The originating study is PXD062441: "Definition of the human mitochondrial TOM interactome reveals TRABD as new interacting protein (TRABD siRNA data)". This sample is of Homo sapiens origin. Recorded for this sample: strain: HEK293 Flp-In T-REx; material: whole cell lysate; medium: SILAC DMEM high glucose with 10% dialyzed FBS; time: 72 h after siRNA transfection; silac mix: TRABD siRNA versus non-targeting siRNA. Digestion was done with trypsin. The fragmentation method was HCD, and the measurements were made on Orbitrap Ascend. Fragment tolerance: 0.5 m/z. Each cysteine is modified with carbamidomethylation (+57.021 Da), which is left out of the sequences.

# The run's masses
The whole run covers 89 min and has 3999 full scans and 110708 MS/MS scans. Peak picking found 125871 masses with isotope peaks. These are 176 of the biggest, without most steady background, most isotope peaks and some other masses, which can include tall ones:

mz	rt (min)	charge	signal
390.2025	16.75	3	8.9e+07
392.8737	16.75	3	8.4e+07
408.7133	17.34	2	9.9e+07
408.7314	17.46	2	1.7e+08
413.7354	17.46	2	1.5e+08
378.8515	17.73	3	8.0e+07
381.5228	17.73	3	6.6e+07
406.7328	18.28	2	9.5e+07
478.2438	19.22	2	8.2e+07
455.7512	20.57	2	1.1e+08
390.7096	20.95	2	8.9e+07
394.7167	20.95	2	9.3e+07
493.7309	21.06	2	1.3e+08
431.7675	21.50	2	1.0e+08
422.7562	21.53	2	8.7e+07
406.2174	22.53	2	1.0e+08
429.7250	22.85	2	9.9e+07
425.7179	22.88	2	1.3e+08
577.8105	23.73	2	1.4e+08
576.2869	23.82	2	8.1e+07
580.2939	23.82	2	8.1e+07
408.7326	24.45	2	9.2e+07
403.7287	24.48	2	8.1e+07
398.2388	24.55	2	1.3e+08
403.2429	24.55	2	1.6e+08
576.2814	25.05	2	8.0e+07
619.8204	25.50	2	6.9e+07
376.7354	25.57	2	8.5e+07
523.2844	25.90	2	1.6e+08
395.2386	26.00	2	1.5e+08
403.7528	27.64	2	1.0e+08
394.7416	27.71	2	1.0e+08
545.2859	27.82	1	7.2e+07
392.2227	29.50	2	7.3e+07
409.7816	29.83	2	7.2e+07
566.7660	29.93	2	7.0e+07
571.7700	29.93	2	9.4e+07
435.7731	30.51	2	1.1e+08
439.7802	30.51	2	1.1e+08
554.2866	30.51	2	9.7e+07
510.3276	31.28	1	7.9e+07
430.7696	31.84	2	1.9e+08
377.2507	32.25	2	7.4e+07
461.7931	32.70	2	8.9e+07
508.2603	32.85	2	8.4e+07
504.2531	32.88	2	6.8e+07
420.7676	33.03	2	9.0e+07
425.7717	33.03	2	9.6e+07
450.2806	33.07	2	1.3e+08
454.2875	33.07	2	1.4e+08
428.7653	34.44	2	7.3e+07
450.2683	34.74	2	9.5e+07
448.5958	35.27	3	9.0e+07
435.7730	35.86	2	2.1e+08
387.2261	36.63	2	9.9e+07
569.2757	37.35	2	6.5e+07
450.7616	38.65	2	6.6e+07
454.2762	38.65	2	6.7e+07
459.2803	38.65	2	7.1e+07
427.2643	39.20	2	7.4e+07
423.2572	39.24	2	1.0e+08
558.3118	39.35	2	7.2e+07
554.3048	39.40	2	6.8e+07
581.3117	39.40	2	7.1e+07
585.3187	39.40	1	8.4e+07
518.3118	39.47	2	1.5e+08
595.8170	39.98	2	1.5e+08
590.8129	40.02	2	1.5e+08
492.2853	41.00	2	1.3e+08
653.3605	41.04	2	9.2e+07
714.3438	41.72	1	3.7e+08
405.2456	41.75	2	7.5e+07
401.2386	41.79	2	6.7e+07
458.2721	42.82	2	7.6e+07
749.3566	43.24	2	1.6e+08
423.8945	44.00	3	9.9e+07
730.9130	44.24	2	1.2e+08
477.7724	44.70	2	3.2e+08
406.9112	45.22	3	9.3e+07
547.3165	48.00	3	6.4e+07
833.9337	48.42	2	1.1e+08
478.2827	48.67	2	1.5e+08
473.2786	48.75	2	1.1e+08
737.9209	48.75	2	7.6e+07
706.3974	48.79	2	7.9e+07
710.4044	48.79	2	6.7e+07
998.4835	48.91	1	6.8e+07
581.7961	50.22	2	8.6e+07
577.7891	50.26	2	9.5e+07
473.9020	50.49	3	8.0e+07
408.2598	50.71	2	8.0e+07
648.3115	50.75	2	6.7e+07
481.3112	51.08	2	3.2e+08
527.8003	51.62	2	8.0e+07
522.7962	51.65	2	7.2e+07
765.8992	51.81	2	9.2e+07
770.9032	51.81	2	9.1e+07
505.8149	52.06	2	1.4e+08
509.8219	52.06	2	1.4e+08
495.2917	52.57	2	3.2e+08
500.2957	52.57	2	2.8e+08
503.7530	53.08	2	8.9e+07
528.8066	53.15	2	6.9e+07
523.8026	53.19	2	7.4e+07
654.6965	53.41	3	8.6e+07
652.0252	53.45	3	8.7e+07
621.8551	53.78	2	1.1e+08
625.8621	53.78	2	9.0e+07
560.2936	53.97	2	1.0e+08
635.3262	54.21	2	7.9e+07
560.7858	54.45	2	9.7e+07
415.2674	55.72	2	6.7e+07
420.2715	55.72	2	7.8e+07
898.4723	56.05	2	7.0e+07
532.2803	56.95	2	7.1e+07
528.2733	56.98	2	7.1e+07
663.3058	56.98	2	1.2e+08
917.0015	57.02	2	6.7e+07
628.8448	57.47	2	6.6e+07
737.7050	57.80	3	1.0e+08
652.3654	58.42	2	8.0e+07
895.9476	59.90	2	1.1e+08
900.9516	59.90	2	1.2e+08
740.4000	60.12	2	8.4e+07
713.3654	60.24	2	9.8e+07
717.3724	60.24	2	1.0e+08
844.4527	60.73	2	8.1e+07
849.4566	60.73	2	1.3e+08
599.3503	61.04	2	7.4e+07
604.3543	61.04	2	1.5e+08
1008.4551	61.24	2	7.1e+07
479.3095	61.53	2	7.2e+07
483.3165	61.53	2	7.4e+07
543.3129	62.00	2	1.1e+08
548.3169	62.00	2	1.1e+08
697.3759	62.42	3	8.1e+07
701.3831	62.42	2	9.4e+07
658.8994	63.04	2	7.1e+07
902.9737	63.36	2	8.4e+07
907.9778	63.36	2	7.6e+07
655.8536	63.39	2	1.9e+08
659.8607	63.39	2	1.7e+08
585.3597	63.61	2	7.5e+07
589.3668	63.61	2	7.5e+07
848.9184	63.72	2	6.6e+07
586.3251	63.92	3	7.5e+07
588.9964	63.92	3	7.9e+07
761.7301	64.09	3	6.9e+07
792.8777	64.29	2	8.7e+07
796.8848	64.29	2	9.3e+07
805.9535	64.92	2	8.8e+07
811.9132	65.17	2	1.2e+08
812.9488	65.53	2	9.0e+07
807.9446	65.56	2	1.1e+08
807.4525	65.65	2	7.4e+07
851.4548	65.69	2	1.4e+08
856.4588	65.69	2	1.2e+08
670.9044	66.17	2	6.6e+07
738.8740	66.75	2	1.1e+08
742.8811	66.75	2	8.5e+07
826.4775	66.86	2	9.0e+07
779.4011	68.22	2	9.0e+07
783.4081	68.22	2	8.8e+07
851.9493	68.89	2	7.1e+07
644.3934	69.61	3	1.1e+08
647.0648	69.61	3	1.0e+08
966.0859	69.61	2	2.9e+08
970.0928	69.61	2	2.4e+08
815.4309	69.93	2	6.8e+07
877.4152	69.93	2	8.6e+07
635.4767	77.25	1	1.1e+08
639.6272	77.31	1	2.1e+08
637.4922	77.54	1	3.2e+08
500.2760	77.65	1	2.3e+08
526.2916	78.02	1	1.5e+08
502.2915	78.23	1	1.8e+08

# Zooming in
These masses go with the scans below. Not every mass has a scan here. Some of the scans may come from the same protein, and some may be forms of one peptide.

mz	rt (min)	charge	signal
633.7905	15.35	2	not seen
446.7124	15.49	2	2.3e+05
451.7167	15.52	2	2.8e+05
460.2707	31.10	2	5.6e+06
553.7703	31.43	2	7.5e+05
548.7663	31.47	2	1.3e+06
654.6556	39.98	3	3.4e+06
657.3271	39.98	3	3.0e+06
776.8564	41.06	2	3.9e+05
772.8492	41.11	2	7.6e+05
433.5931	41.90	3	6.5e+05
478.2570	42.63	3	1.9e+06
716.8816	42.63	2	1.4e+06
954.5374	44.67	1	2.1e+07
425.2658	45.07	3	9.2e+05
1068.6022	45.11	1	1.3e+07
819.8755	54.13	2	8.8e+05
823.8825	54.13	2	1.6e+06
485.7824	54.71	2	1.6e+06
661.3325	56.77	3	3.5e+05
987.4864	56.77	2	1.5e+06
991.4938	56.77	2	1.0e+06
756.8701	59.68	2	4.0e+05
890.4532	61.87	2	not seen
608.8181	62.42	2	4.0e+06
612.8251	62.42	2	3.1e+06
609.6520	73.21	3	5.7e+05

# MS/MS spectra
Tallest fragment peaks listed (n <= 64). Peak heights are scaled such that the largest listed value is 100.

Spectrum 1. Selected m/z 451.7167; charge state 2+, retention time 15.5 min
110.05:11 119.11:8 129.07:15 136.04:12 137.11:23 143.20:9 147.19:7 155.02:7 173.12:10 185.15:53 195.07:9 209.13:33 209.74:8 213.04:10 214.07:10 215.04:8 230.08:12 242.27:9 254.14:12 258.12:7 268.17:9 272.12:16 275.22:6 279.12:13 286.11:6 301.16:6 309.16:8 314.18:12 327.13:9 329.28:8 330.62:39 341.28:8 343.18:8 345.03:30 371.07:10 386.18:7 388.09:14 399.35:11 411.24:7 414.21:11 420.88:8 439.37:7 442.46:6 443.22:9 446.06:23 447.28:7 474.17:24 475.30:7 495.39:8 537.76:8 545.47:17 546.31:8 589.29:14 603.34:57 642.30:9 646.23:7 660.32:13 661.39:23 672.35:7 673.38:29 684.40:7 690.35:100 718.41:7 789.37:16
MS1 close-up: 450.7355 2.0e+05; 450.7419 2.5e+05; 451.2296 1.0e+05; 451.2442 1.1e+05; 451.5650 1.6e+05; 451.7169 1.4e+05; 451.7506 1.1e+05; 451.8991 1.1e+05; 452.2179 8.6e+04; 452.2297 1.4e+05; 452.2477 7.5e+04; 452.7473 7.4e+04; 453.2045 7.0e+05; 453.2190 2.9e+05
Proposed peptide: LVTDECR(+10.01) 99%
Protein: Cytosolic 5'-nucleotidase 3A (NT5C3A, Q9H0P0)
What each peak is:
m/z 185.15: y_1 or a_2
m/z 195.07: b_2-H2O
m/z 213.04: b_2
m/z 314.18: b_3
m/z 327.13: y_2-H2O
m/z 345.03: y_2
m/z 411.24: b_4-H2O
m/z 474.17: y_3
m/z 475.30: y_3 isotope
m/z 589.29: y_4
m/z 672.35: y_5-H2O
m/z 690.35: y_5
m/z 718.41: b_6
m/z 789.37: y_6

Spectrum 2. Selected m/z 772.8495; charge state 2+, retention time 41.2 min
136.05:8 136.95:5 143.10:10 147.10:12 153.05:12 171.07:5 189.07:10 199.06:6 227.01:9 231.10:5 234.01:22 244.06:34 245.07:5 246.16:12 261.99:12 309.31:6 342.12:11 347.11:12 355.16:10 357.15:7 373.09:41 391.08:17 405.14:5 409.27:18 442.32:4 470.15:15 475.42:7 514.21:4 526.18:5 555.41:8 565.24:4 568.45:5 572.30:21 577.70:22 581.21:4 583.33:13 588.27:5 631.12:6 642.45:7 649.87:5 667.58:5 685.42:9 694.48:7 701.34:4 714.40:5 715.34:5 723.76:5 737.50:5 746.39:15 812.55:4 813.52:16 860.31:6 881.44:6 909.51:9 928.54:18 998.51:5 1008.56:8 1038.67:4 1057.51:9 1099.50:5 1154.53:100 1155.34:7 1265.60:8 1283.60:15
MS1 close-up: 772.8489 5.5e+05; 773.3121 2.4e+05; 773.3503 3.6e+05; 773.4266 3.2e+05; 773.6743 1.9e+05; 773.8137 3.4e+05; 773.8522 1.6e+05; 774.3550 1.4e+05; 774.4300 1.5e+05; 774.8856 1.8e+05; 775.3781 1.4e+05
Proposed peptide: CTEPEDQLYYVK 99%
Protein: Probable serine carboxypeptidase CPVL (CPVL, Q9H3G5)
What each peak is:
m/z 136.05: immonium Y
m/z 147.10: y_1
m/z 234.01: a_2
m/z 244.06: b_2-H2O
m/z 246.16: y_2
m/z 261.99: b_2
m/z 373.09: b_3-H2O
m/z 391.08: b_3
m/z 409.27: y_3
m/z 470.15: b_4-H2O
m/z 572.30: y_4
m/z 577.70: y_9 2+
m/z 642.45: y_10 2+
m/z 685.42: y_5
m/z 813.52: y_6
m/z 860.31: b_7
m/z 928.54: y_7
m/z 1057.51: y_8
m/z 1154.53: y_9
m/z 1155.34: y_9 isotope
m/z 1265.60: y_10-H2O
m/z 1283.60: y_10

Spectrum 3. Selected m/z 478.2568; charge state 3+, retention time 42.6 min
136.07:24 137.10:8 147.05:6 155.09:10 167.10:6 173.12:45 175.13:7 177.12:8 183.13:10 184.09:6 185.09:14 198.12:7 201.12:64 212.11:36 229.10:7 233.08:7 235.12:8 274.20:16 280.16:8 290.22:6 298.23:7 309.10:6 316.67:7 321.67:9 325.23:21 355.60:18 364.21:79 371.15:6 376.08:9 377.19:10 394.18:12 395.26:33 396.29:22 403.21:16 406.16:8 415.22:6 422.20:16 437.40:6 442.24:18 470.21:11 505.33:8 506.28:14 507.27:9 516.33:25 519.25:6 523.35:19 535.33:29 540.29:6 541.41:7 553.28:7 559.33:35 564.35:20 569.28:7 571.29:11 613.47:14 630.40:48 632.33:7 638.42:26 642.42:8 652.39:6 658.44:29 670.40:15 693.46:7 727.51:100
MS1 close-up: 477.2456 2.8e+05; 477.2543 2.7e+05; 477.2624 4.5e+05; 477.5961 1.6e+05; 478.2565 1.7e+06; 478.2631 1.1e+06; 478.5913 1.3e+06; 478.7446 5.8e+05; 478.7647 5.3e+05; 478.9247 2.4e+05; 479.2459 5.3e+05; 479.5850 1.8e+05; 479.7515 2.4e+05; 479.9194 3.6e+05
Proposed peptide: GGGHILPYDQPLR(+10.01) 99%
Protein: Probable serine carboxypeptidase CPVL (CPVL, Q9H3G5)
What each peak is:
m/z 136.07: immonium Y
m/z 155.09: b_4 2+ or b_3-NH3
m/z 167.10: y_1-H2O
m/z 185.09: y_1
m/z 198.12: y_3 2+
m/z 298.23: y_2
m/z 309.10: b_4
m/z 316.67: b_7 2+
m/z 395.26: y_3
m/z 422.20: b_5
m/z 505.33: y_4-H2O
m/z 506.28: y_8 2+ or y_4-NH3
m/z 523.35: y_4
m/z 535.33: b_6
m/z 559.33: b_11-H2O 2+
m/z 632.33: b_7
m/z 638.42: y_5

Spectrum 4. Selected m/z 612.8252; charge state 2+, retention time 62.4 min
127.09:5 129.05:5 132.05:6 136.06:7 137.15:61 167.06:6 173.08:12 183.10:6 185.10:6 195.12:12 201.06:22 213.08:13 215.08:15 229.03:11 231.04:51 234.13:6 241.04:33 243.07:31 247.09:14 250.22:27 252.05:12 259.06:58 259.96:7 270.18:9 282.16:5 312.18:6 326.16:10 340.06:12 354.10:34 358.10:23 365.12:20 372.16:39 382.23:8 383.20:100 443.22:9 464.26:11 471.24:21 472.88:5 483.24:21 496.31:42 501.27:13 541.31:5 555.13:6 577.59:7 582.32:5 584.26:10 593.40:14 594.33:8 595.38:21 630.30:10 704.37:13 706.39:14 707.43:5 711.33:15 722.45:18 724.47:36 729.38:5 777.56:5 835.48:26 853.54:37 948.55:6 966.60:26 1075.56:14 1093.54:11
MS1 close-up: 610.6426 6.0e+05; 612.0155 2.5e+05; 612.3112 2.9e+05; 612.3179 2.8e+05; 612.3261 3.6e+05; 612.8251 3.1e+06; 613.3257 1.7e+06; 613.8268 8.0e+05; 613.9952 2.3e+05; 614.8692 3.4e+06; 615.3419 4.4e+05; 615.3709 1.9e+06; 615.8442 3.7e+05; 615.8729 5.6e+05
Proposed peptide: EELEEVIK(+8.01)DI 99%
Protein: Proteasome subunit alpha type-5 (PSMA5, P28066)
What each peak is:
m/z 132.05: y_1
m/z 229.03: y_2-H2O
m/z 231.04: a_2
m/z 241.04: b_2-H2O
m/z 247.09: y_2
m/z 259.06: b_2
m/z 354.10: b_3-H2O
m/z 372.16: b_3
m/z 383.20: y_3
m/z 483.24: b_4-H2O
m/z 496.31: y_4
m/z 501.27: b_4
m/z 595.38: y_5
m/z 630.30: b_5
m/z 706.39: y_6-H2O
m/z 711.33: b_6-H2O
m/z 724.47: y_6
m/z 729.38: b_6
m/z 835.48: y_7-H2O
m/z 853.54: y_7
m/z 948.55: y_8-H2O
m/z 966.60: y_8
m/z 1075.56: b_9-H2O
m/z 1093.54: b_9

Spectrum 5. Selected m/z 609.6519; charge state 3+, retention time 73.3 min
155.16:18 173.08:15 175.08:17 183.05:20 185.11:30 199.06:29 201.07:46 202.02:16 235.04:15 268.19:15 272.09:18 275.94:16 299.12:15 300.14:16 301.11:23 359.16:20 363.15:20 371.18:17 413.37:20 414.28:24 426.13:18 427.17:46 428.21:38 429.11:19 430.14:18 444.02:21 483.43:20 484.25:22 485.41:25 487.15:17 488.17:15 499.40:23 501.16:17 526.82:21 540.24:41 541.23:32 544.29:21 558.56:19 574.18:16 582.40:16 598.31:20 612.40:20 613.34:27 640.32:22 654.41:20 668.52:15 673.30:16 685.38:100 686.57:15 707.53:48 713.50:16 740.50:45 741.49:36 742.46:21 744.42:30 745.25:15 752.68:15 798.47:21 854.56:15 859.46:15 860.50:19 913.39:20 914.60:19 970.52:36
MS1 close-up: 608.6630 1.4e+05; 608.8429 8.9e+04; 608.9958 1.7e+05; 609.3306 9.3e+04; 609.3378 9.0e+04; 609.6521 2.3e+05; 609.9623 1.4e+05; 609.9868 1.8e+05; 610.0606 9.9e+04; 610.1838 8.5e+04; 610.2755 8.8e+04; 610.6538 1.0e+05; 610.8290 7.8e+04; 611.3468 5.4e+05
Proposed peptide: WLLAEMLGDLSDSQLK(+8.01) 99%
Protein: Eukaryotic translation initiation factor 3 subunit K (EIF3K, Q9UBQ5)
What each peak is:
m/z 155.16: y_1
m/z 268.19: y_2
m/z 300.14: b_2
m/z 483.43: y_4
m/z 484.25: b_4
m/z 598.31: y_5
m/z 613.34: b_5
m/z 673.30: b_12 2+
m/z 685.38: y_6
m/z 686.57: y_6 isotope
m/z 707.53: b_13-H2O 2+ or y_13 2+
m/z 744.42: b_6
m/z 745.25: b_6 isotope
m/z 798.47: y_7
m/z 913.39: y_8
m/z 970.52: y_9

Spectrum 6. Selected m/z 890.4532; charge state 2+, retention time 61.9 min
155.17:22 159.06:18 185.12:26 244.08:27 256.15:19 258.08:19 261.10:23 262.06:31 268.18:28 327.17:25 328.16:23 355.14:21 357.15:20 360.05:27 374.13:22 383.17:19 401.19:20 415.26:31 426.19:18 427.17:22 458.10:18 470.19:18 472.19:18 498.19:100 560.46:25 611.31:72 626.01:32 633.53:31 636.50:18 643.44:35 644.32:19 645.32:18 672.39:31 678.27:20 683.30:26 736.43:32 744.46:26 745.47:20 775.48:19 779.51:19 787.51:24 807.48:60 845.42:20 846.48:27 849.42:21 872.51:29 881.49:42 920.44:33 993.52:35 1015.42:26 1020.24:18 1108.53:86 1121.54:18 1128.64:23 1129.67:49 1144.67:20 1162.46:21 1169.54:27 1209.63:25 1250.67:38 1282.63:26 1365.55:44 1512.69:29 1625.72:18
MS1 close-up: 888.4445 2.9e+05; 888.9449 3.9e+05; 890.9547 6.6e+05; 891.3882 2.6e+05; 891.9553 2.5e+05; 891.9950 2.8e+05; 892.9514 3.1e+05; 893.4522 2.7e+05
Proposed peptide: R(+10.01)TDDIPVWDQEFLK(+8.01) 99%
Protein: S-phase kinase-associated protein 1 (SKP1, P63208)
What each peak is:
m/z 155.17: y_1
m/z 159.06: immonium W
m/z 268.18: b_2 or y_2
m/z 355.14: a_3
m/z 383.17: b_3
m/z 415.26: y_3
m/z 470.19: a_4
m/z 498.19: b_4
m/z 611.31: b_5
m/z 672.39: y_5
m/z 683.30: b_11 2+
m/z 787.51: y_6
m/z 807.48: b_7 or y_13 2+
m/z 881.49: p-H2O 2+
m/z 993.52: b_8
m/z 1108.53: b_9
m/z 1169.54: y_9
m/z 1282.63: y_10
m/z 1365.55: b_11
m/z 1512.69: y_12 or b_12
m/z 1625.72: b_13

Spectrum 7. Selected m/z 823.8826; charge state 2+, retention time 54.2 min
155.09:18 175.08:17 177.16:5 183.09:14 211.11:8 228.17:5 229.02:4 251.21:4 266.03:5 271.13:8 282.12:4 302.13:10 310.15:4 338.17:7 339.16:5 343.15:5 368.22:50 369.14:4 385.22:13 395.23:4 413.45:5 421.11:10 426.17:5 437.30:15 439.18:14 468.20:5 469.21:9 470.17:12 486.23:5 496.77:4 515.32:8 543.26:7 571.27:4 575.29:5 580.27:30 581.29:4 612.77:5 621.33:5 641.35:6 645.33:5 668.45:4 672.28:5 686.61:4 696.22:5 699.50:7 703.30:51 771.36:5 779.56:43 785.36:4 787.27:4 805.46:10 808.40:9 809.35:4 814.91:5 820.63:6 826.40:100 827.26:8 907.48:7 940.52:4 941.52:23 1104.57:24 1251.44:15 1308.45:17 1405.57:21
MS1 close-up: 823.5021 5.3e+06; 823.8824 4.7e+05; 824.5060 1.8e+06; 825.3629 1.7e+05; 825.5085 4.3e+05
Proposed peptide: AGLPGFYDPCVGEEK(+8.01) 99%
Protein: DnaJ homolog subfamily C member 11 (DNAJC11, Q9NVH1)
What each peak is:
m/z 155.09: y_1
m/z 266.03: y_2-H2O
m/z 368.22: a_5
m/z 395.23: y_3-H2O
m/z 470.17: y_4
m/z 515.32: a_6
m/z 543.26: b_6
m/z 703.30: y_12 2+
m/z 779.56: y_14-H2O 2+
m/z 808.40: y_7-H2O
m/z 814.91: p-H2O 2+
m/z 826.40: y_7
m/z 827.26: y_7 isotope
m/z 941.52: y_8
m/z 1104.57: y_9
m/z 1251.44: y_10
m/z 1308.45: y_11
m/z 1405.57: y_12

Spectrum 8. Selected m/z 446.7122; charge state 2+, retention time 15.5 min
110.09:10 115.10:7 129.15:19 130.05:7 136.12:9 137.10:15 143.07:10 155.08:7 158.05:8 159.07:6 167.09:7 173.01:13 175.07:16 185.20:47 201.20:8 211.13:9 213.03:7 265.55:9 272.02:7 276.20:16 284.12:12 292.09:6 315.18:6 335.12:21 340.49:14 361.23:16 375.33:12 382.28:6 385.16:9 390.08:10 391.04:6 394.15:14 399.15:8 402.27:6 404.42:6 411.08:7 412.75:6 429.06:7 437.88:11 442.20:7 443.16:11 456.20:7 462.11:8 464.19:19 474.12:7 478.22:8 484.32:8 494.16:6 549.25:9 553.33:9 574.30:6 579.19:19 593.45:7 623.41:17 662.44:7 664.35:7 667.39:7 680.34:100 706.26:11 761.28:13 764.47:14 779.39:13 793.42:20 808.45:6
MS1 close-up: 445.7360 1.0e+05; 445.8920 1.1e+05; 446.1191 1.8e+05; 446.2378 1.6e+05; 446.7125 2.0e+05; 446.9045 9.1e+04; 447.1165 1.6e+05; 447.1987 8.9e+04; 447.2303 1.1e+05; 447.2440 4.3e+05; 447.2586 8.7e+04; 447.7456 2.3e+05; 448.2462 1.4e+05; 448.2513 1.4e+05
Against scan 1, this peptide measures about 10.01 Da lighter. Shared peaks include scan 1's b_2. Moved by the same mass: scan 1's y_2 to 335.12, y_3 to 464.19, y_4 to 579.19, y_5 to 680.34, y_6 to 779.39.
Proposed peptide: LVTDECR 98%
Protein: Cytosolic 5'-nucleotidase 3A (NT5C3A, Q9H0P0)
What each peak is:
m/z 158.05: y_1-NH3
m/z 175.07: y_1
m/z 185.20: a_2
m/z 213.03: b_2
m/z 335.12: y_2
m/z 437.88: p-H2O 2+
m/z 464.19: y_3
m/z 579.19: y_4
m/z 680.34: y_5
m/z 761.28: y_6-H2O
m/z 779.39: y_6

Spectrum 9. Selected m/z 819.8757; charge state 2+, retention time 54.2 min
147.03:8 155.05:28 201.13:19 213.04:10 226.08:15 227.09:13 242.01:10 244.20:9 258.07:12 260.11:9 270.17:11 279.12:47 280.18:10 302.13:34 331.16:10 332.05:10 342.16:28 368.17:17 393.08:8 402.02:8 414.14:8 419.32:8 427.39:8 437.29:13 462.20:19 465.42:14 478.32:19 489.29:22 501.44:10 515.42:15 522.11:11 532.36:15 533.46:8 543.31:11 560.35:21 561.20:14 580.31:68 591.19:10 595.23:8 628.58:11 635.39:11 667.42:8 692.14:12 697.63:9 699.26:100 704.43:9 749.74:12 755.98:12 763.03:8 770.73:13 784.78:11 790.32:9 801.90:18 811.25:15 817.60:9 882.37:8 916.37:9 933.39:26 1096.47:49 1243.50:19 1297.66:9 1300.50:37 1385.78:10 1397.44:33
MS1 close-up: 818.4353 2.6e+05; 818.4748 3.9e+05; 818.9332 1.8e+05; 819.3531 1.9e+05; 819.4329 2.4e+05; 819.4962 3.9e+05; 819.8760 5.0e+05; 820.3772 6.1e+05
Against scan 7, the neutral mass is about 8.01 Da lighter. Recurring here: scan 7's b_6. Moved by the same mass: that scan's y_1 to 147.03, y_4 to 462.20, y_8 to 933.39, y_9 to 1096.47, y_10 to 1243.50.
Proposed peptide: AGLPGFYDPCVGEEK 99%
Protein: DnaJ homolog subfamily C member 11 (DNAJC11, Q9NVH1)
What each peak is:
m/z 147.03: y_1
m/z 242.01: b_3
m/z 258.07: y_2-H2O
m/z 368.17: a_5
m/z 462.20: y_4
m/z 543.31: b_6
m/z 699.26: y_12 2+
m/z 755.98: y_13 2+
m/z 916.37: y_8-NH3
m/z 933.39: y_8
m/z 1096.47: y_9
m/z 1243.50: y_10
m/z 1300.50: y_11
m/z 1397.44: y_12

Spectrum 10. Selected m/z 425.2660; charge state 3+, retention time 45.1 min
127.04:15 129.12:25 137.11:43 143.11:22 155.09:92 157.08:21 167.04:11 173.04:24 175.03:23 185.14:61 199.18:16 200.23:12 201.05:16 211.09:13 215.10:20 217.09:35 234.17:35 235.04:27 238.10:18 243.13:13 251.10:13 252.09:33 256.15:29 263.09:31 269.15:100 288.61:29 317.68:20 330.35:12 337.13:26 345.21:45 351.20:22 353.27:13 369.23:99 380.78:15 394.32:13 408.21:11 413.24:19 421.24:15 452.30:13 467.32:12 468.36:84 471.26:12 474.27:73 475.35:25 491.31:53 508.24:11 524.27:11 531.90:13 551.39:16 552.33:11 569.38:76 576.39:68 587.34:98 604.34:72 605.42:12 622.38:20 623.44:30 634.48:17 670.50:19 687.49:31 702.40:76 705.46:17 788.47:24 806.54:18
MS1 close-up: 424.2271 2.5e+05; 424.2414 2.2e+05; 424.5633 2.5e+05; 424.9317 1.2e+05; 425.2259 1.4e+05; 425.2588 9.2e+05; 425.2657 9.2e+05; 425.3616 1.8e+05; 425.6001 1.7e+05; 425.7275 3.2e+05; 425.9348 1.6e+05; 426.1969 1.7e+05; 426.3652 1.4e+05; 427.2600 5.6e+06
Proposed peptide: GIR(+10.01)PGLTTVLAR(+10.01) 99%
Protein: DnaJ homolog subfamily C member 11 (DNAJC11, Q9NVH1)
What each peak is:
m/z 143.11: a_2
m/z 185.14: y_1
m/z 256.15: y_2
m/z 337.13: b_3
m/z 351.20: y_3-H2O
m/z 353.27: b_7 2+
m/z 369.23: y_3
m/z 421.24: y_8 2+
m/z 468.36: y_4
m/z 474.27: b_5-NH3
m/z 475.35: b_5-NH3 isotope
m/z 491.31: b_5
m/z 551.39: y_5-H2O
m/z 569.38: y_5
m/z 604.34: b_6
m/z 605.42: b_6 isotope
m/z 670.50: y_6
m/z 705.46: b_7
m/z 788.47: b_8-H2O
m/z 806.54: b_8

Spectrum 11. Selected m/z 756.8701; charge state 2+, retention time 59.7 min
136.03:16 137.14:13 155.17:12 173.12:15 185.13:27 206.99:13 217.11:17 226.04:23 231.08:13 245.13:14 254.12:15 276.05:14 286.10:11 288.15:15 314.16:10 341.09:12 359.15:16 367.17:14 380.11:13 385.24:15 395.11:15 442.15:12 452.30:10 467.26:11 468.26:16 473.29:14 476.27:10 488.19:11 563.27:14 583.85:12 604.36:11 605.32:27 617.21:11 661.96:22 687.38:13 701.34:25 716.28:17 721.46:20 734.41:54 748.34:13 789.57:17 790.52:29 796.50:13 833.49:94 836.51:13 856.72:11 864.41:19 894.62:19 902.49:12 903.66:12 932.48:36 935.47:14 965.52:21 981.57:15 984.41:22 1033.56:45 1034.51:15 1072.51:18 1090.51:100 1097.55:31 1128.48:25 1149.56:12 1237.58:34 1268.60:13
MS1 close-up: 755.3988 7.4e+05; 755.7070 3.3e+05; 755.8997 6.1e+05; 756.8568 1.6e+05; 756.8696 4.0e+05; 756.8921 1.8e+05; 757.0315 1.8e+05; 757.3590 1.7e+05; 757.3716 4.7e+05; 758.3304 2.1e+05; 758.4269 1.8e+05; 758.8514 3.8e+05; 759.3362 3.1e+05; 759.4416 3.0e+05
Proposed peptide: AGFFGTVVEYGAER(+10.01) 99%
Protein: DnaJ homolog subfamily C member 11 (DNAJC11, Q9NVH1)
What each peak is:
m/z 136.03: immonium Y
m/z 185.13: y_1
m/z 276.05: b_3
m/z 314.16: y_2
m/z 367.17: y_3-H2O
m/z 385.24: y_3
m/z 442.15: y_4
m/z 452.30: a_5
m/z 563.27: b_6-H2O
m/z 605.32: y_5
m/z 721.46: y_13 2+
m/z 734.41: y_6
m/z 833.49: y_7
m/z 932.48: y_8
m/z 1033.56: y_9
m/z 1034.51: y_9 isotope
m/z 1072.51: y_10-H2O
m/z 1090.51: y_10
m/z 1128.48: b_11
m/z 1237.58: y_11

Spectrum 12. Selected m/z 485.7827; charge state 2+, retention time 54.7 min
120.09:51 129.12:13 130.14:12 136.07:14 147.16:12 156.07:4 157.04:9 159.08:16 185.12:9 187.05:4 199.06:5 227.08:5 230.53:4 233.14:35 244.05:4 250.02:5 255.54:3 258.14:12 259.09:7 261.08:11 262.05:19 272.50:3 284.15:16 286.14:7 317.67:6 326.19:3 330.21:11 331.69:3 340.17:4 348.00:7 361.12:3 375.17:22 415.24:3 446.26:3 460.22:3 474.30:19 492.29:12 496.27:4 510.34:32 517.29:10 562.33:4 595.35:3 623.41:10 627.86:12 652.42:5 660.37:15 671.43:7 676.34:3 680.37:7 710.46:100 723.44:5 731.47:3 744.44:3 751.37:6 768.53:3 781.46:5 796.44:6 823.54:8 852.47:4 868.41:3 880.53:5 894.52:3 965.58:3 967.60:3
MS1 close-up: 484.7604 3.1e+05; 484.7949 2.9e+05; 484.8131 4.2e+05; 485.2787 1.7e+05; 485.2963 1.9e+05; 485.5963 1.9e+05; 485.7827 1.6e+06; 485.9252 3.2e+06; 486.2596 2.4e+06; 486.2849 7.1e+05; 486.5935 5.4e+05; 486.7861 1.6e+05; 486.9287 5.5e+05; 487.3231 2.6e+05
Proposed peptide: FLSLPEVR(+10.01) 99%
Protein: Probable serine carboxypeptidase CPVL (CPVL, Q9H3G5)
What each peak is:
m/z 185.12: y_1
m/z 233.14: a_2
m/z 261.08: b_2
m/z 284.15: y_2
m/z 330.21: b_3-H2O
m/z 492.29: y_4-H2O
m/z 510.34: y_4
m/z 623.41: y_5
m/z 710.46: y_6
m/z 768.53: b_7-H2O
m/z 823.54: y_7

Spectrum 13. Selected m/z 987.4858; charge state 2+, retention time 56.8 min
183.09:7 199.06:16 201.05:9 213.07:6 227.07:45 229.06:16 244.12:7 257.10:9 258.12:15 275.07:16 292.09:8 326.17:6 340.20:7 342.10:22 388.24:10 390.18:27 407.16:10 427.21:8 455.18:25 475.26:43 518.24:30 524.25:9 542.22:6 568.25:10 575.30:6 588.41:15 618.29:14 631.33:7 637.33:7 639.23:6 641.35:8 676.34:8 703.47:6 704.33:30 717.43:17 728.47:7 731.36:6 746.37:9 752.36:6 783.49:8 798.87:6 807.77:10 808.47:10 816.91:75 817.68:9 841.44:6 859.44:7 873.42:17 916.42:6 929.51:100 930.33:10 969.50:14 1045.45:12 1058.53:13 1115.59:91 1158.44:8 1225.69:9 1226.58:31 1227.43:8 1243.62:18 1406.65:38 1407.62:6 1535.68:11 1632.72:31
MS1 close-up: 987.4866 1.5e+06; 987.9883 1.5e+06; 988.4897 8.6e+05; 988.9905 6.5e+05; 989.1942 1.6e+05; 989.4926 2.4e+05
Proposed peptide: IDLPEYQGEPDEISIQK 99%
Protein: Inosine triphosphate pyrophosphatase (ITPA, Q9BY32)
What each peak is:
m/z 201.05: a_2
m/z 229.06: b_2
m/z 257.10: y_2-H2O
m/z 258.12: y_2-NH3
m/z 275.07: y_2
m/z 342.10: b_3
m/z 388.24: y_3
m/z 475.26: y_4
m/z 568.25: b_5
m/z 588.41: y_5
m/z 703.47: a_6
m/z 704.33: y_12 2+
m/z 717.43: y_6
m/z 731.36: b_6
m/z 816.91: y_14 2+
m/z 841.44: b_7-H2O
m/z 859.44: b_7
m/z 873.42: y_15 2+
m/z 916.42: b_8
m/z 929.51: y_8
m/z 930.33: y_8 isotope
m/z 1045.45: b_9
m/z 1058.53: y_9
m/z 1115.59: y_10
m/z 1226.58: y_11-NH3
m/z 1227.43: y_11-NH3 isotope
m/z 1243.62: y_11
m/z 1406.65: y_12
m/z 1407.62: y_12 isotope
m/z 1535.68: y_13
m/z 1632.72: y_14

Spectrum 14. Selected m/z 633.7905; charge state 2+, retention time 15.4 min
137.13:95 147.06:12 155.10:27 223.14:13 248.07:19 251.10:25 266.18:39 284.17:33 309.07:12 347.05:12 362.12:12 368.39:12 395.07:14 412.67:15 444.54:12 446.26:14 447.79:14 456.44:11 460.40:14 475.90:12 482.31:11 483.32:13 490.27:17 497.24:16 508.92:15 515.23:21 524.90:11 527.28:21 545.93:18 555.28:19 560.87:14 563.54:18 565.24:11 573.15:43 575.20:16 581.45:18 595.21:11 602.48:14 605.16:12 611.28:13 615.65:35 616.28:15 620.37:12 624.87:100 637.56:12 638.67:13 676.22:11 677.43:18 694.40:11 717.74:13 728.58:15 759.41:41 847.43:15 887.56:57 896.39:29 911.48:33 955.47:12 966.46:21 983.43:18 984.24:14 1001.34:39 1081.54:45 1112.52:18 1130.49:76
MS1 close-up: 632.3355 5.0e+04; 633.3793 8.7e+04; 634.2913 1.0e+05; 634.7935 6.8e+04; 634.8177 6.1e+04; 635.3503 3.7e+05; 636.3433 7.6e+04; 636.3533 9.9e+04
Proposed peptide: K(+8.01)ENQWCEEK(+8.01) 99%
Protein: S-phase kinase-associated protein 1 (SKP1, P63208)
What each peak is:
m/z 137.13: y_1-H2O
m/z 155.10: y_1
m/z 248.07: b_2-H2O
m/z 266.18: b_2
m/z 284.17: y_2
m/z 362.12: b_3-H2O
m/z 490.27: b_4-H2O
m/z 555.28: y_4-H2O
m/z 573.15: y_4
m/z 624.87: p-H2O 2+
m/z 677.43: b_5-NH3
m/z 694.40: b_5
m/z 759.41: y_5
m/z 887.56: y_6
m/z 955.47: a_7
m/z 966.46: b_7-NH3
m/z 983.43: b_7
m/z 984.24: b_7 isotope
m/z 1001.34: y_7
m/z 1112.52: b_8
m/z 1130.49: y_8

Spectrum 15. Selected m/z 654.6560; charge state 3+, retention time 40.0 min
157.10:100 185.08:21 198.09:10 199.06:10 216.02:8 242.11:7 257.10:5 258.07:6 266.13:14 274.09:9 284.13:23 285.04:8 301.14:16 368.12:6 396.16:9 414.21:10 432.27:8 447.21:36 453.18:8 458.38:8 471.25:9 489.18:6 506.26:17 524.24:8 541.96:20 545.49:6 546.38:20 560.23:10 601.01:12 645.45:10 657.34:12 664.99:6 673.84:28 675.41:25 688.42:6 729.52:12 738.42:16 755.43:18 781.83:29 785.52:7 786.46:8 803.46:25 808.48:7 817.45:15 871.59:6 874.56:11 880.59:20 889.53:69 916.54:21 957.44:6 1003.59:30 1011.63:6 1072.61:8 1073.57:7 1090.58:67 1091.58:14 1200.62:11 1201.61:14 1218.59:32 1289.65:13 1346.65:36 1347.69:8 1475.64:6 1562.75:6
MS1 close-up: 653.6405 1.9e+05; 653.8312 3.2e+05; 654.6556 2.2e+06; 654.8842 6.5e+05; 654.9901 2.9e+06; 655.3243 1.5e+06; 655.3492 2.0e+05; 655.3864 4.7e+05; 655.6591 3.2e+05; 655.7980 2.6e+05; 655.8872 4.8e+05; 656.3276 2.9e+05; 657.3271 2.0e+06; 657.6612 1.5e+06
Proposed peptide: AIGSASEGAQSSLQEVYHK 99%
Protein: Proteasome subunit alpha type-5 (PSMA5, P28066)
What each peak is:
m/z 157.10: a_2
m/z 185.08: b_2
m/z 242.11: b_3
m/z 266.13: y_2-H2O
m/z 284.13: y_2
m/z 447.21: y_3
m/z 471.25: b_11-H2O 2+
m/z 524.24: b_12 2+
m/z 545.49: y_15 3+
m/z 546.38: y_4
m/z 601.01: y_10-H2O 2+
m/z 645.45: y_11 2+
m/z 657.34: y_5-H2O
m/z 664.99: y_12-H2O 2+
m/z 673.84: y_12 2+
m/z 675.41: y_5
m/z 729.52: y_13-H2O 2+
m/z 738.42: y_13 2+
m/z 781.83: y_14 2+
m/z 785.52: y_6-H2O
m/z 786.46: y_6-NH3
m/z 803.46: y_6
m/z 808.48: y_15-H2O 2+
m/z 817.45: y_15 2+
m/z 880.59: y_17-H2O 2+
m/z 889.53: y_17 2+
m/z 916.54: y_7
m/z 1003.59: y_8
m/z 1072.61: y_9-H2O
m/z 1090.58: y_9
m/z 1091.58: y_9 isotope
m/z 1200.62: y_10-H2O
m/z 1201.61: y_10-NH3
m/z 1218.59: y_10
m/z 1289.65: y_11
m/z 1346.65: y_12
m/z 1347.69: y_12 isotope
m/z 1475.64: y_13
m/z 1562.75: y_14

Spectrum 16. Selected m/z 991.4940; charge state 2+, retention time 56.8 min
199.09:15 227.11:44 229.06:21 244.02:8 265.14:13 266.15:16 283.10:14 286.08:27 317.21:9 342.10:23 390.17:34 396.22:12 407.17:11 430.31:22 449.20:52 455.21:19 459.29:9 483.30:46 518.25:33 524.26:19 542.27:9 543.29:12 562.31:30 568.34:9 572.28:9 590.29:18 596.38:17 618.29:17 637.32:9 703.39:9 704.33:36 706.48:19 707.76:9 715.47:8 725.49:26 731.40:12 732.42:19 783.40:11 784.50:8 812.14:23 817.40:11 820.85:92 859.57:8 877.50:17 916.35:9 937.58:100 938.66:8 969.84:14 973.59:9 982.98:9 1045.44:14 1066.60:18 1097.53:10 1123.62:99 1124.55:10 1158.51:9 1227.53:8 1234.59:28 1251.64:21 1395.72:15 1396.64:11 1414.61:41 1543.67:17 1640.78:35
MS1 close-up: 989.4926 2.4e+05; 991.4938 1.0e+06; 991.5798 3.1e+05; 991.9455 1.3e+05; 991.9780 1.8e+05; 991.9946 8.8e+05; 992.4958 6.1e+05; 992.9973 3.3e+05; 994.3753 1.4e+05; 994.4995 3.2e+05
Relative to scan 13, this peptide measures about 8.02 Da heavier. Recurring here: that scan's b_2, b_3, b_5, b_6, b_7, b_8 and b_9. Moved by the same mass: that scan's y_2 to 283.10, y_3 to 396.22, y_4 to 483.30, y_5 to 596.38, y_6 to 725.49.
Proposed peptide: IDLPEYQGEPDEISIQK(+8.01) 99%
Protein: Inosine triphosphate pyrophosphatase (ITPA, Q9BY32)
What each peak is:
m/z 229.06: b_2
m/z 265.14: y_2-H2O
m/z 266.15: y_2-NH3
m/z 283.10: y_2
m/z 342.10: b_3
m/z 396.22: y_3
m/z 483.30: y_4
m/z 562.31: y_10 2+
m/z 568.34: b_5
m/z 596.38: y_5
m/z 703.39: a_6
m/z 707.76: y_12 2+
m/z 725.49: y_6
m/z 731.40: b_6
m/z 820.85: y_14 2+
m/z 859.57: b_7
m/z 877.50: y_15 2+
m/z 916.35: b_8
m/z 937.58: y_8
m/z 938.66: y_8 isotope
m/z 1045.44: b_9
m/z 1066.60: y_9
m/z 1123.62: y_10
m/z 1234.59: y_11-NH3
m/z 1251.64: y_11
m/z 1414.61: y_12
m/z 1543.67: y_13
m/z 1640.78: y_14

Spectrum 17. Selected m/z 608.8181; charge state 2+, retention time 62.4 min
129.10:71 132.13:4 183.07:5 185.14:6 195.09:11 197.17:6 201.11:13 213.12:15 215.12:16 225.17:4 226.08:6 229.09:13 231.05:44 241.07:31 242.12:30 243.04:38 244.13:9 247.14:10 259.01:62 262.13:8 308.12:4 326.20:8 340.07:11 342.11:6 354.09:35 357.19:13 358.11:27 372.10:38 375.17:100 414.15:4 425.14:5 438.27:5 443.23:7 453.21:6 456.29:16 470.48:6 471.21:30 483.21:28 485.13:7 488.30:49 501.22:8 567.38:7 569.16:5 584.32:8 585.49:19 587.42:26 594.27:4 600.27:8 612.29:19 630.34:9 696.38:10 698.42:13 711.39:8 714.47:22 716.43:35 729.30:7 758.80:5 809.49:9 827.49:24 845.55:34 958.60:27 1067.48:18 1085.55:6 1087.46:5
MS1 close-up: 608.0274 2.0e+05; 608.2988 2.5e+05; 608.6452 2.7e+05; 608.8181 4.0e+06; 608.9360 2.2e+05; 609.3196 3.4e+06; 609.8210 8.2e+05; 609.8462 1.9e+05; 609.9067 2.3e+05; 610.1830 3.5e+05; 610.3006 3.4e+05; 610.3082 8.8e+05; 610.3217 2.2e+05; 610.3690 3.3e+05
Relative to scan 4, this peptide measures about 8.01 Da lighter. Shared peaks include scan 4's b_2, b_3, b_4, b_5, b_6, y_1 and y_2. Shifted by that mass: scan 4's b_9 to 1085.55, y_3 to 375.17, y_4 to 488.30, y_5 to 587.42, y_6 to 716.43.
Proposed peptide: EELEEVIKDI 99%
Protein: Proteasome subunit alpha type-5 (PSMA5, P28066)
What each peak is:
m/z 132.13: y_1
m/z 229.09: y_2-H2O
m/z 231.05: a_2
m/z 241.07: b_2-H2O
m/z 247.14: y_2
m/z 259.01: b_2
m/z 354.09: b_3-H2O
m/z 357.19: y_3-H2O
m/z 358.11: y_3-NH3
m/z 372.10: b_3
m/z 375.17: y_3
m/z 483.21: b_4-H2O
m/z 488.30: y_4
m/z 501.22: b_4
m/z 587.42: y_5
m/z 612.29: b_5-H2O
m/z 630.34: b_5
m/z 698.42: y_6-H2O
m/z 711.39: b_6-H2O
m/z 716.43: y_6
m/z 729.30: b_6
m/z 827.49: y_7-H2O
m/z 845.55: y_7
m/z 958.60: y_8
m/z 1067.48: b_9-H2O
m/z 1085.55: b_9
m/z 1087.46: y_9

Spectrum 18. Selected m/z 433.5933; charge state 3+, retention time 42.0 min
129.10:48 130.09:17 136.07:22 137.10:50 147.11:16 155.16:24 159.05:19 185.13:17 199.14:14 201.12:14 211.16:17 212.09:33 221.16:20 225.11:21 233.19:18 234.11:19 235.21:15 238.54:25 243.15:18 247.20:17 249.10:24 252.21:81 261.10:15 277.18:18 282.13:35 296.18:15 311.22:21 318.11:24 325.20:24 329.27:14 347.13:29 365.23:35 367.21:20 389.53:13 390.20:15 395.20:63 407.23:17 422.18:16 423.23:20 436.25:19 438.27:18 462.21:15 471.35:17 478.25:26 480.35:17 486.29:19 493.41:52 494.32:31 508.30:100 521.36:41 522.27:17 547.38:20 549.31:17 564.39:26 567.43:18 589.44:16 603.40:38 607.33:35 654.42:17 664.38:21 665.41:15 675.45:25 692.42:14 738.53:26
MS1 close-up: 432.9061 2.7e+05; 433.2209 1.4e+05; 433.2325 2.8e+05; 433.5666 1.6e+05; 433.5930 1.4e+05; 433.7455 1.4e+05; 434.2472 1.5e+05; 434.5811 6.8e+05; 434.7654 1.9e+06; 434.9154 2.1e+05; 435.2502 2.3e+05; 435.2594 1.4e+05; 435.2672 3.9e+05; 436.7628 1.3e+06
Proposed peptide: SHGLLVQQALPK(+8.01) 99%
Protein: Cytosolic 5'-nucleotidase 3A (NT5C3A, Q9H0P0)
What each peak is:
m/z 137.10: y_1-H2O
m/z 155.16: y_1
m/z 225.11: b_2
m/z 252.21: y_2
m/z 282.13: b_3
m/z 365.23: y_3
m/z 367.21: a_4
m/z 395.20: b_4
m/z 436.25: y_4
m/z 480.35: a_5
m/z 508.30: b_5
m/z 547.38: y_5-NH3
m/z 564.39: y_5
m/z 607.33: b_6
m/z 692.42: y_6

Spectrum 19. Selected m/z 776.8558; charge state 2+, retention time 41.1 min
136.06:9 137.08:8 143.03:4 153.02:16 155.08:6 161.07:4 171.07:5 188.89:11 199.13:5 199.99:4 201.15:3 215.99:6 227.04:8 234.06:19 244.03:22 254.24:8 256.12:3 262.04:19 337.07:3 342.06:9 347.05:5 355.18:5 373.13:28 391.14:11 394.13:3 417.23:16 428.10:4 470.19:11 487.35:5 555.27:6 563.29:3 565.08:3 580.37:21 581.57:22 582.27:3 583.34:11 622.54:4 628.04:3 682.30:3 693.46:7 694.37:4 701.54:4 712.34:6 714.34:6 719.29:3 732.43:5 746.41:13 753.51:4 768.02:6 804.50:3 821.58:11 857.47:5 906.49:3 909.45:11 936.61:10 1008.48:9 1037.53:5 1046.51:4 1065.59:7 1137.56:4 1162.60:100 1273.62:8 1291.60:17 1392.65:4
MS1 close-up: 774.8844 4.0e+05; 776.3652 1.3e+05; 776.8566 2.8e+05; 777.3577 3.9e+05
Against scan 2, the neutral mass is about 8.01 Da heavier. Shared peaks include that scan's b_2 and b_3. Moved by the same mass: that scan's y_1 to 155.08, y_2 to 254.24, y_3 to 417.23, y_4 to 580.37, y_5 to 693.46.
Proposed peptide: CTEPEDQLYYVK(+8.01) 99%
Protein: Probable serine carboxypeptidase CPVL (CPVL, Q9H3G5)
What each peak is:
m/z 136.06: immonium Y
m/z 155.08: y_1
m/z 234.06: a_2
m/z 244.03: b_2-H2O
m/z 254.24: y_2
m/z 262.04: b_2
m/z 373.13: b_3-H2O
m/z 391.14: b_3
m/z 417.23: y_3
m/z 470.19: b_4-H2O
m/z 563.29: y_4-NH3
m/z 580.37: y_4
m/z 693.46: y_5
m/z 714.34: b_6-H2O
m/z 768.02: p-H2O 2+
m/z 804.50: y_6-NH3
m/z 821.58: y_6
m/z 936.61: y_7
m/z 1065.59: y_8
m/z 1162.60: y_9
m/z 1273.62: y_10-H2O
m/z 1291.60: y_10
m/z 1392.65: y_11

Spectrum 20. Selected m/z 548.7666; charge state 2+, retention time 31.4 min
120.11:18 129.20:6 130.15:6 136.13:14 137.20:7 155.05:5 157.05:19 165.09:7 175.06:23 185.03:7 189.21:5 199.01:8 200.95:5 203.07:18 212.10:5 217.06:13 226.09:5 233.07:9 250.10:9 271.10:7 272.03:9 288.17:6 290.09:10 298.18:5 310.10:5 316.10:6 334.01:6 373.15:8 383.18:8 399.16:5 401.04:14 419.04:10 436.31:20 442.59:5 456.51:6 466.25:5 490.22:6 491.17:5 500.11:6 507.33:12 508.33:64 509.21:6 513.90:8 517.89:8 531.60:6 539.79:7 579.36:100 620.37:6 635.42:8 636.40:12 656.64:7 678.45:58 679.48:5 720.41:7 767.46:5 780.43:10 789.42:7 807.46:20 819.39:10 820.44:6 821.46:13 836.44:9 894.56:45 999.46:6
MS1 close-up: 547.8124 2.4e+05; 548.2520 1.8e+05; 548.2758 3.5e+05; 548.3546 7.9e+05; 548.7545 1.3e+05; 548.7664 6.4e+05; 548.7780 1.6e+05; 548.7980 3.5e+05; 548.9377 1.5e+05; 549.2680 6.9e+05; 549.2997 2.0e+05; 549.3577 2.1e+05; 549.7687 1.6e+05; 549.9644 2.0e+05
Proposed peptide: SDSEVAGYIR 99%
Protein: Probable serine carboxypeptidase CPVL (CPVL, Q9H3G5)
What each peak is:
m/z 136.13: immonium Y
m/z 157.05: y_1-H2O
m/z 175.06: a_2 or y_1
m/z 185.03: b_2-H2O
m/z 203.07: b_2
m/z 271.10: y_2-NH3
m/z 272.03: b_3-H2O
m/z 288.17: y_2
m/z 290.09: b_3
m/z 401.04: b_4-H2O
m/z 419.04: b_4
m/z 508.33: y_4
m/z 509.21: y_4 isotope
m/z 539.79: p-H2O 2+
m/z 579.36: y_5
m/z 678.45: y_6
m/z 679.48: y_6 isotope
m/z 789.42: y_7-H2O
m/z 807.46: y_7
m/z 894.56: y_8

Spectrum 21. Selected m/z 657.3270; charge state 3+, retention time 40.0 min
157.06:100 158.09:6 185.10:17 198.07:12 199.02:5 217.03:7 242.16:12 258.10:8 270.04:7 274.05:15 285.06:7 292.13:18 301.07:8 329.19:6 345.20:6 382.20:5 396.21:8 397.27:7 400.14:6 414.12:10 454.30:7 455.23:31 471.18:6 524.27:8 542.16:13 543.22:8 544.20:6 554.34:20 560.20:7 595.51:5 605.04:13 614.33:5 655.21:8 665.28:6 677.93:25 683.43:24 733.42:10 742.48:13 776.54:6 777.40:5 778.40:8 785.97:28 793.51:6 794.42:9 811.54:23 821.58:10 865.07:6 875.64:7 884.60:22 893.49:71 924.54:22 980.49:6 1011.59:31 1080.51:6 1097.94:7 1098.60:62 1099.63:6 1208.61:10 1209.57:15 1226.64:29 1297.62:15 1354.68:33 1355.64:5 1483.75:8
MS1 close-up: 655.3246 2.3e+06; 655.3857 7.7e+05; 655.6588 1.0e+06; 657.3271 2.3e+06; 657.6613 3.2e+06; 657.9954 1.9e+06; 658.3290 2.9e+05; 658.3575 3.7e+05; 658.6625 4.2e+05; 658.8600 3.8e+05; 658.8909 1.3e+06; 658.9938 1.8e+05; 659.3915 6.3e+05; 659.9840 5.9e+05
Relative to scan 15, this peptide measures about 8.01 Da heavier. The peaks in common include scan 15's b_2 and b_3. Shifted by that mass: that scan's y_2 to 292.13, y_3 to 455.23, y_4 to 554.34, y_5 to 683.43, y_6 to 811.54.
Proposed peptide: AIGSASEGAQSSLQEVYHK(+8.01) 99%
Protein: Proteasome subunit alpha type-5 (PSMA5, P28066)
What each peak is:
m/z 157.06: a_2
m/z 185.10: b_2
m/z 242.16: b_3
m/z 292.13: y_2
m/z 329.19: b_4
m/z 382.20: b_5-H2O
m/z 400.14: b_5
m/z 455.23: y_3
m/z 471.18: b_11-H2O 2+
m/z 554.34: y_4
m/z 605.04: y_10-H2O 2+
m/z 665.28: y_5-H2O
m/z 677.93: y_12 2+
m/z 683.43: y_5
m/z 733.42: y_13-H2O 2+
m/z 742.48: y_13 2+
m/z 785.97: y_14 2+
m/z 793.51: y_6-H2O
m/z 794.42: y_6-NH3
m/z 811.54: y_6
m/z 821.58: y_15 2+
m/z 865.07: y_16 2+
m/z 884.60: y_17-H2O 2+
m/z 893.49: y_17 2+
m/z 924.54: y_7
m/z 1011.59: y_8
m/z 1098.60: y_9
m/z 1099.63: y_9 isotope
m/z 1208.61: y_10-H2O
m/z 1209.57: y_10-NH3
m/z 1226.64: y_10
m/z 1297.62: y_11
m/z 1354.68: y_12
m/z 1355.64: y_12 isotope
m/z 1483.75: y_13

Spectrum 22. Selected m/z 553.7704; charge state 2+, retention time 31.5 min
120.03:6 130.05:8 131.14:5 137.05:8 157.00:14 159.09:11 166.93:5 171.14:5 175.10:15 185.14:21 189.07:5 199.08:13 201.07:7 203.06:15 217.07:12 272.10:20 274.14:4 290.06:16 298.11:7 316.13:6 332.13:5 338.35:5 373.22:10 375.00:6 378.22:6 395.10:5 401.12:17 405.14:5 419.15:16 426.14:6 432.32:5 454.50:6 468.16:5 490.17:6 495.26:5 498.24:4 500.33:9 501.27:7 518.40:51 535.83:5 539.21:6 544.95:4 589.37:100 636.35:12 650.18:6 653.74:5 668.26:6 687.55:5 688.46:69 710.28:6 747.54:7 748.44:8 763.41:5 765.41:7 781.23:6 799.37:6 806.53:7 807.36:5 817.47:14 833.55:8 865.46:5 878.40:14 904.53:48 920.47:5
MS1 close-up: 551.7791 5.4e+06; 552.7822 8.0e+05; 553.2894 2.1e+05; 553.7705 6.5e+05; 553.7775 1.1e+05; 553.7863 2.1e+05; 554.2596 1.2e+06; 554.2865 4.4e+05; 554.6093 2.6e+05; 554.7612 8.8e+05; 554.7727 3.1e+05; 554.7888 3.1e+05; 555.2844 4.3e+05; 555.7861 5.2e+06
Against scan 20, the neutral mass is about 10.01 Da heavier. Recurring here: scan 20's b_2, b_3 and b_4. Moved by the same mass: scan 20's y_2 to 298.11, y_4 to 518.40, y_5 to 589.37, y_6 to 688.46, y_7 to 817.47.
Proposed peptide: SDSEVAGYIR(+10.01) 99%
Protein: Probable serine carboxypeptidase CPVL (CPVL, Q9H3G5)
What each peak is:
m/z 175.10: a_2
m/z 185.14: y_1
m/z 203.06: b_2
m/z 272.10: b_3-H2O
m/z 290.06: b_3
m/z 298.11: y_2
m/z 401.12: b_4-H2O
m/z 419.15: b_4
m/z 500.33: y_4-H2O
m/z 518.40: y_4
m/z 589.37: y_5
m/z 688.46: y_6
m/z 799.37: y_7-H2O
m/z 817.47: y_7
m/z 904.53: y_8

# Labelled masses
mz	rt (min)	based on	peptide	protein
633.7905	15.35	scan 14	K(+8.01)ENQWCEEK(+8.01)	SKP1
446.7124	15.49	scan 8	LVTDECR	NT5C3A
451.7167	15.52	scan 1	LVTDECR(+10.01)	NT5C3A
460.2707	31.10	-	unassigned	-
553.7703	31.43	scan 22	SDSEVAGYIR(+10.01)	CPVL
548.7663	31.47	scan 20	SDSEVAGYIR	CPVL
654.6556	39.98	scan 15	AIGSASEGAQSSLQEVYHK	PSMA5
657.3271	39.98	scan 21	AIGSASEGAQSSLQEVYHK(+8.01)	PSMA5
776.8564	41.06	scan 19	CTEPEDQLYYVK(+8.01)	CPVL
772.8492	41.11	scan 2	CTEPEDQLYYVK	CPVL
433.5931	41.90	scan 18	SHGLLVQQALPK(+8.01)	NT5C3A
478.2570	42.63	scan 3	GGGHILPYDQPLR(+10.01)	CPVL
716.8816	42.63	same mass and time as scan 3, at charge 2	GGGHILPYDQPLR(+10.01)	CPVL
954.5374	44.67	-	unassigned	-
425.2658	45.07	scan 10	GIR(+10.01)PGLTTVLAR(+10.01)	DNAJC11
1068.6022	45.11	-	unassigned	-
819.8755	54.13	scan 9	AGLPGFYDPCVGEEK	DNAJC11
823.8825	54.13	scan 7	AGLPGFYDPCVGEEK(+8.01)	DNAJC11
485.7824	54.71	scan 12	FLSLPEVR(+10.01)	CPVL
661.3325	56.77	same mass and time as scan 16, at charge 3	IDLPEYQGEPDEISIQK(+8.01)	ITPA
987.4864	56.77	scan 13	IDLPEYQGEPDEISIQK	ITPA
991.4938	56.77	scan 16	IDLPEYQGEPDEISIQK(+8.01)	ITPA
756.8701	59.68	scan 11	AGFFGTVVEYGAER(+10.01)	DNAJC11
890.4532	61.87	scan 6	R(+10.01)TDDIPVWDQEFLK(+8.01)	SKP1
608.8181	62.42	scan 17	EELEEVIKDI	PSMA5
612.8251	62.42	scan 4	EELEEVIK(+8.01)DI	PSMA5
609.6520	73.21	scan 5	WLLAEMLGDLSDSQLK(+8.01)	EIF3K

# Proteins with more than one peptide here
- Scans 1, 8 and 18: 2 peptides of Cytosolic 5'-nucleotidase 3A (NT5C3A, Q9H0P0). These scans cover residues 115-121 and 156-167 of its 336 residues.
- Scans 2, 3, 12, 19, 20 and 22: 4 peptides of Probable serine carboxypeptidase CPVL (CPVL, Q9H3G5). These scans cover residues 320-339, 424-433 and 445-457 of its 476 residues.
- Scans 4, 15, 17 and 21: 2 peptides of Proteasome subunit alpha type-5 (PSMA5, P28066). These scans cover residues 169-187 and 232-241 of its 241 residues.
- Scans 6 and 14: 2 peptides of S-phase kinase-associated protein 1 (SKP1, P63208). These scans cover residues 81-94 and 155-163 of its 163 residues.
- Scans 7, 9, 10 and 11: 3 peptides of DnaJ homolog subfamily C member 11 (DNAJC11, Q9NVH1). These scans cover residues 249-260, 328-341 and 509-523 of its 559 residues.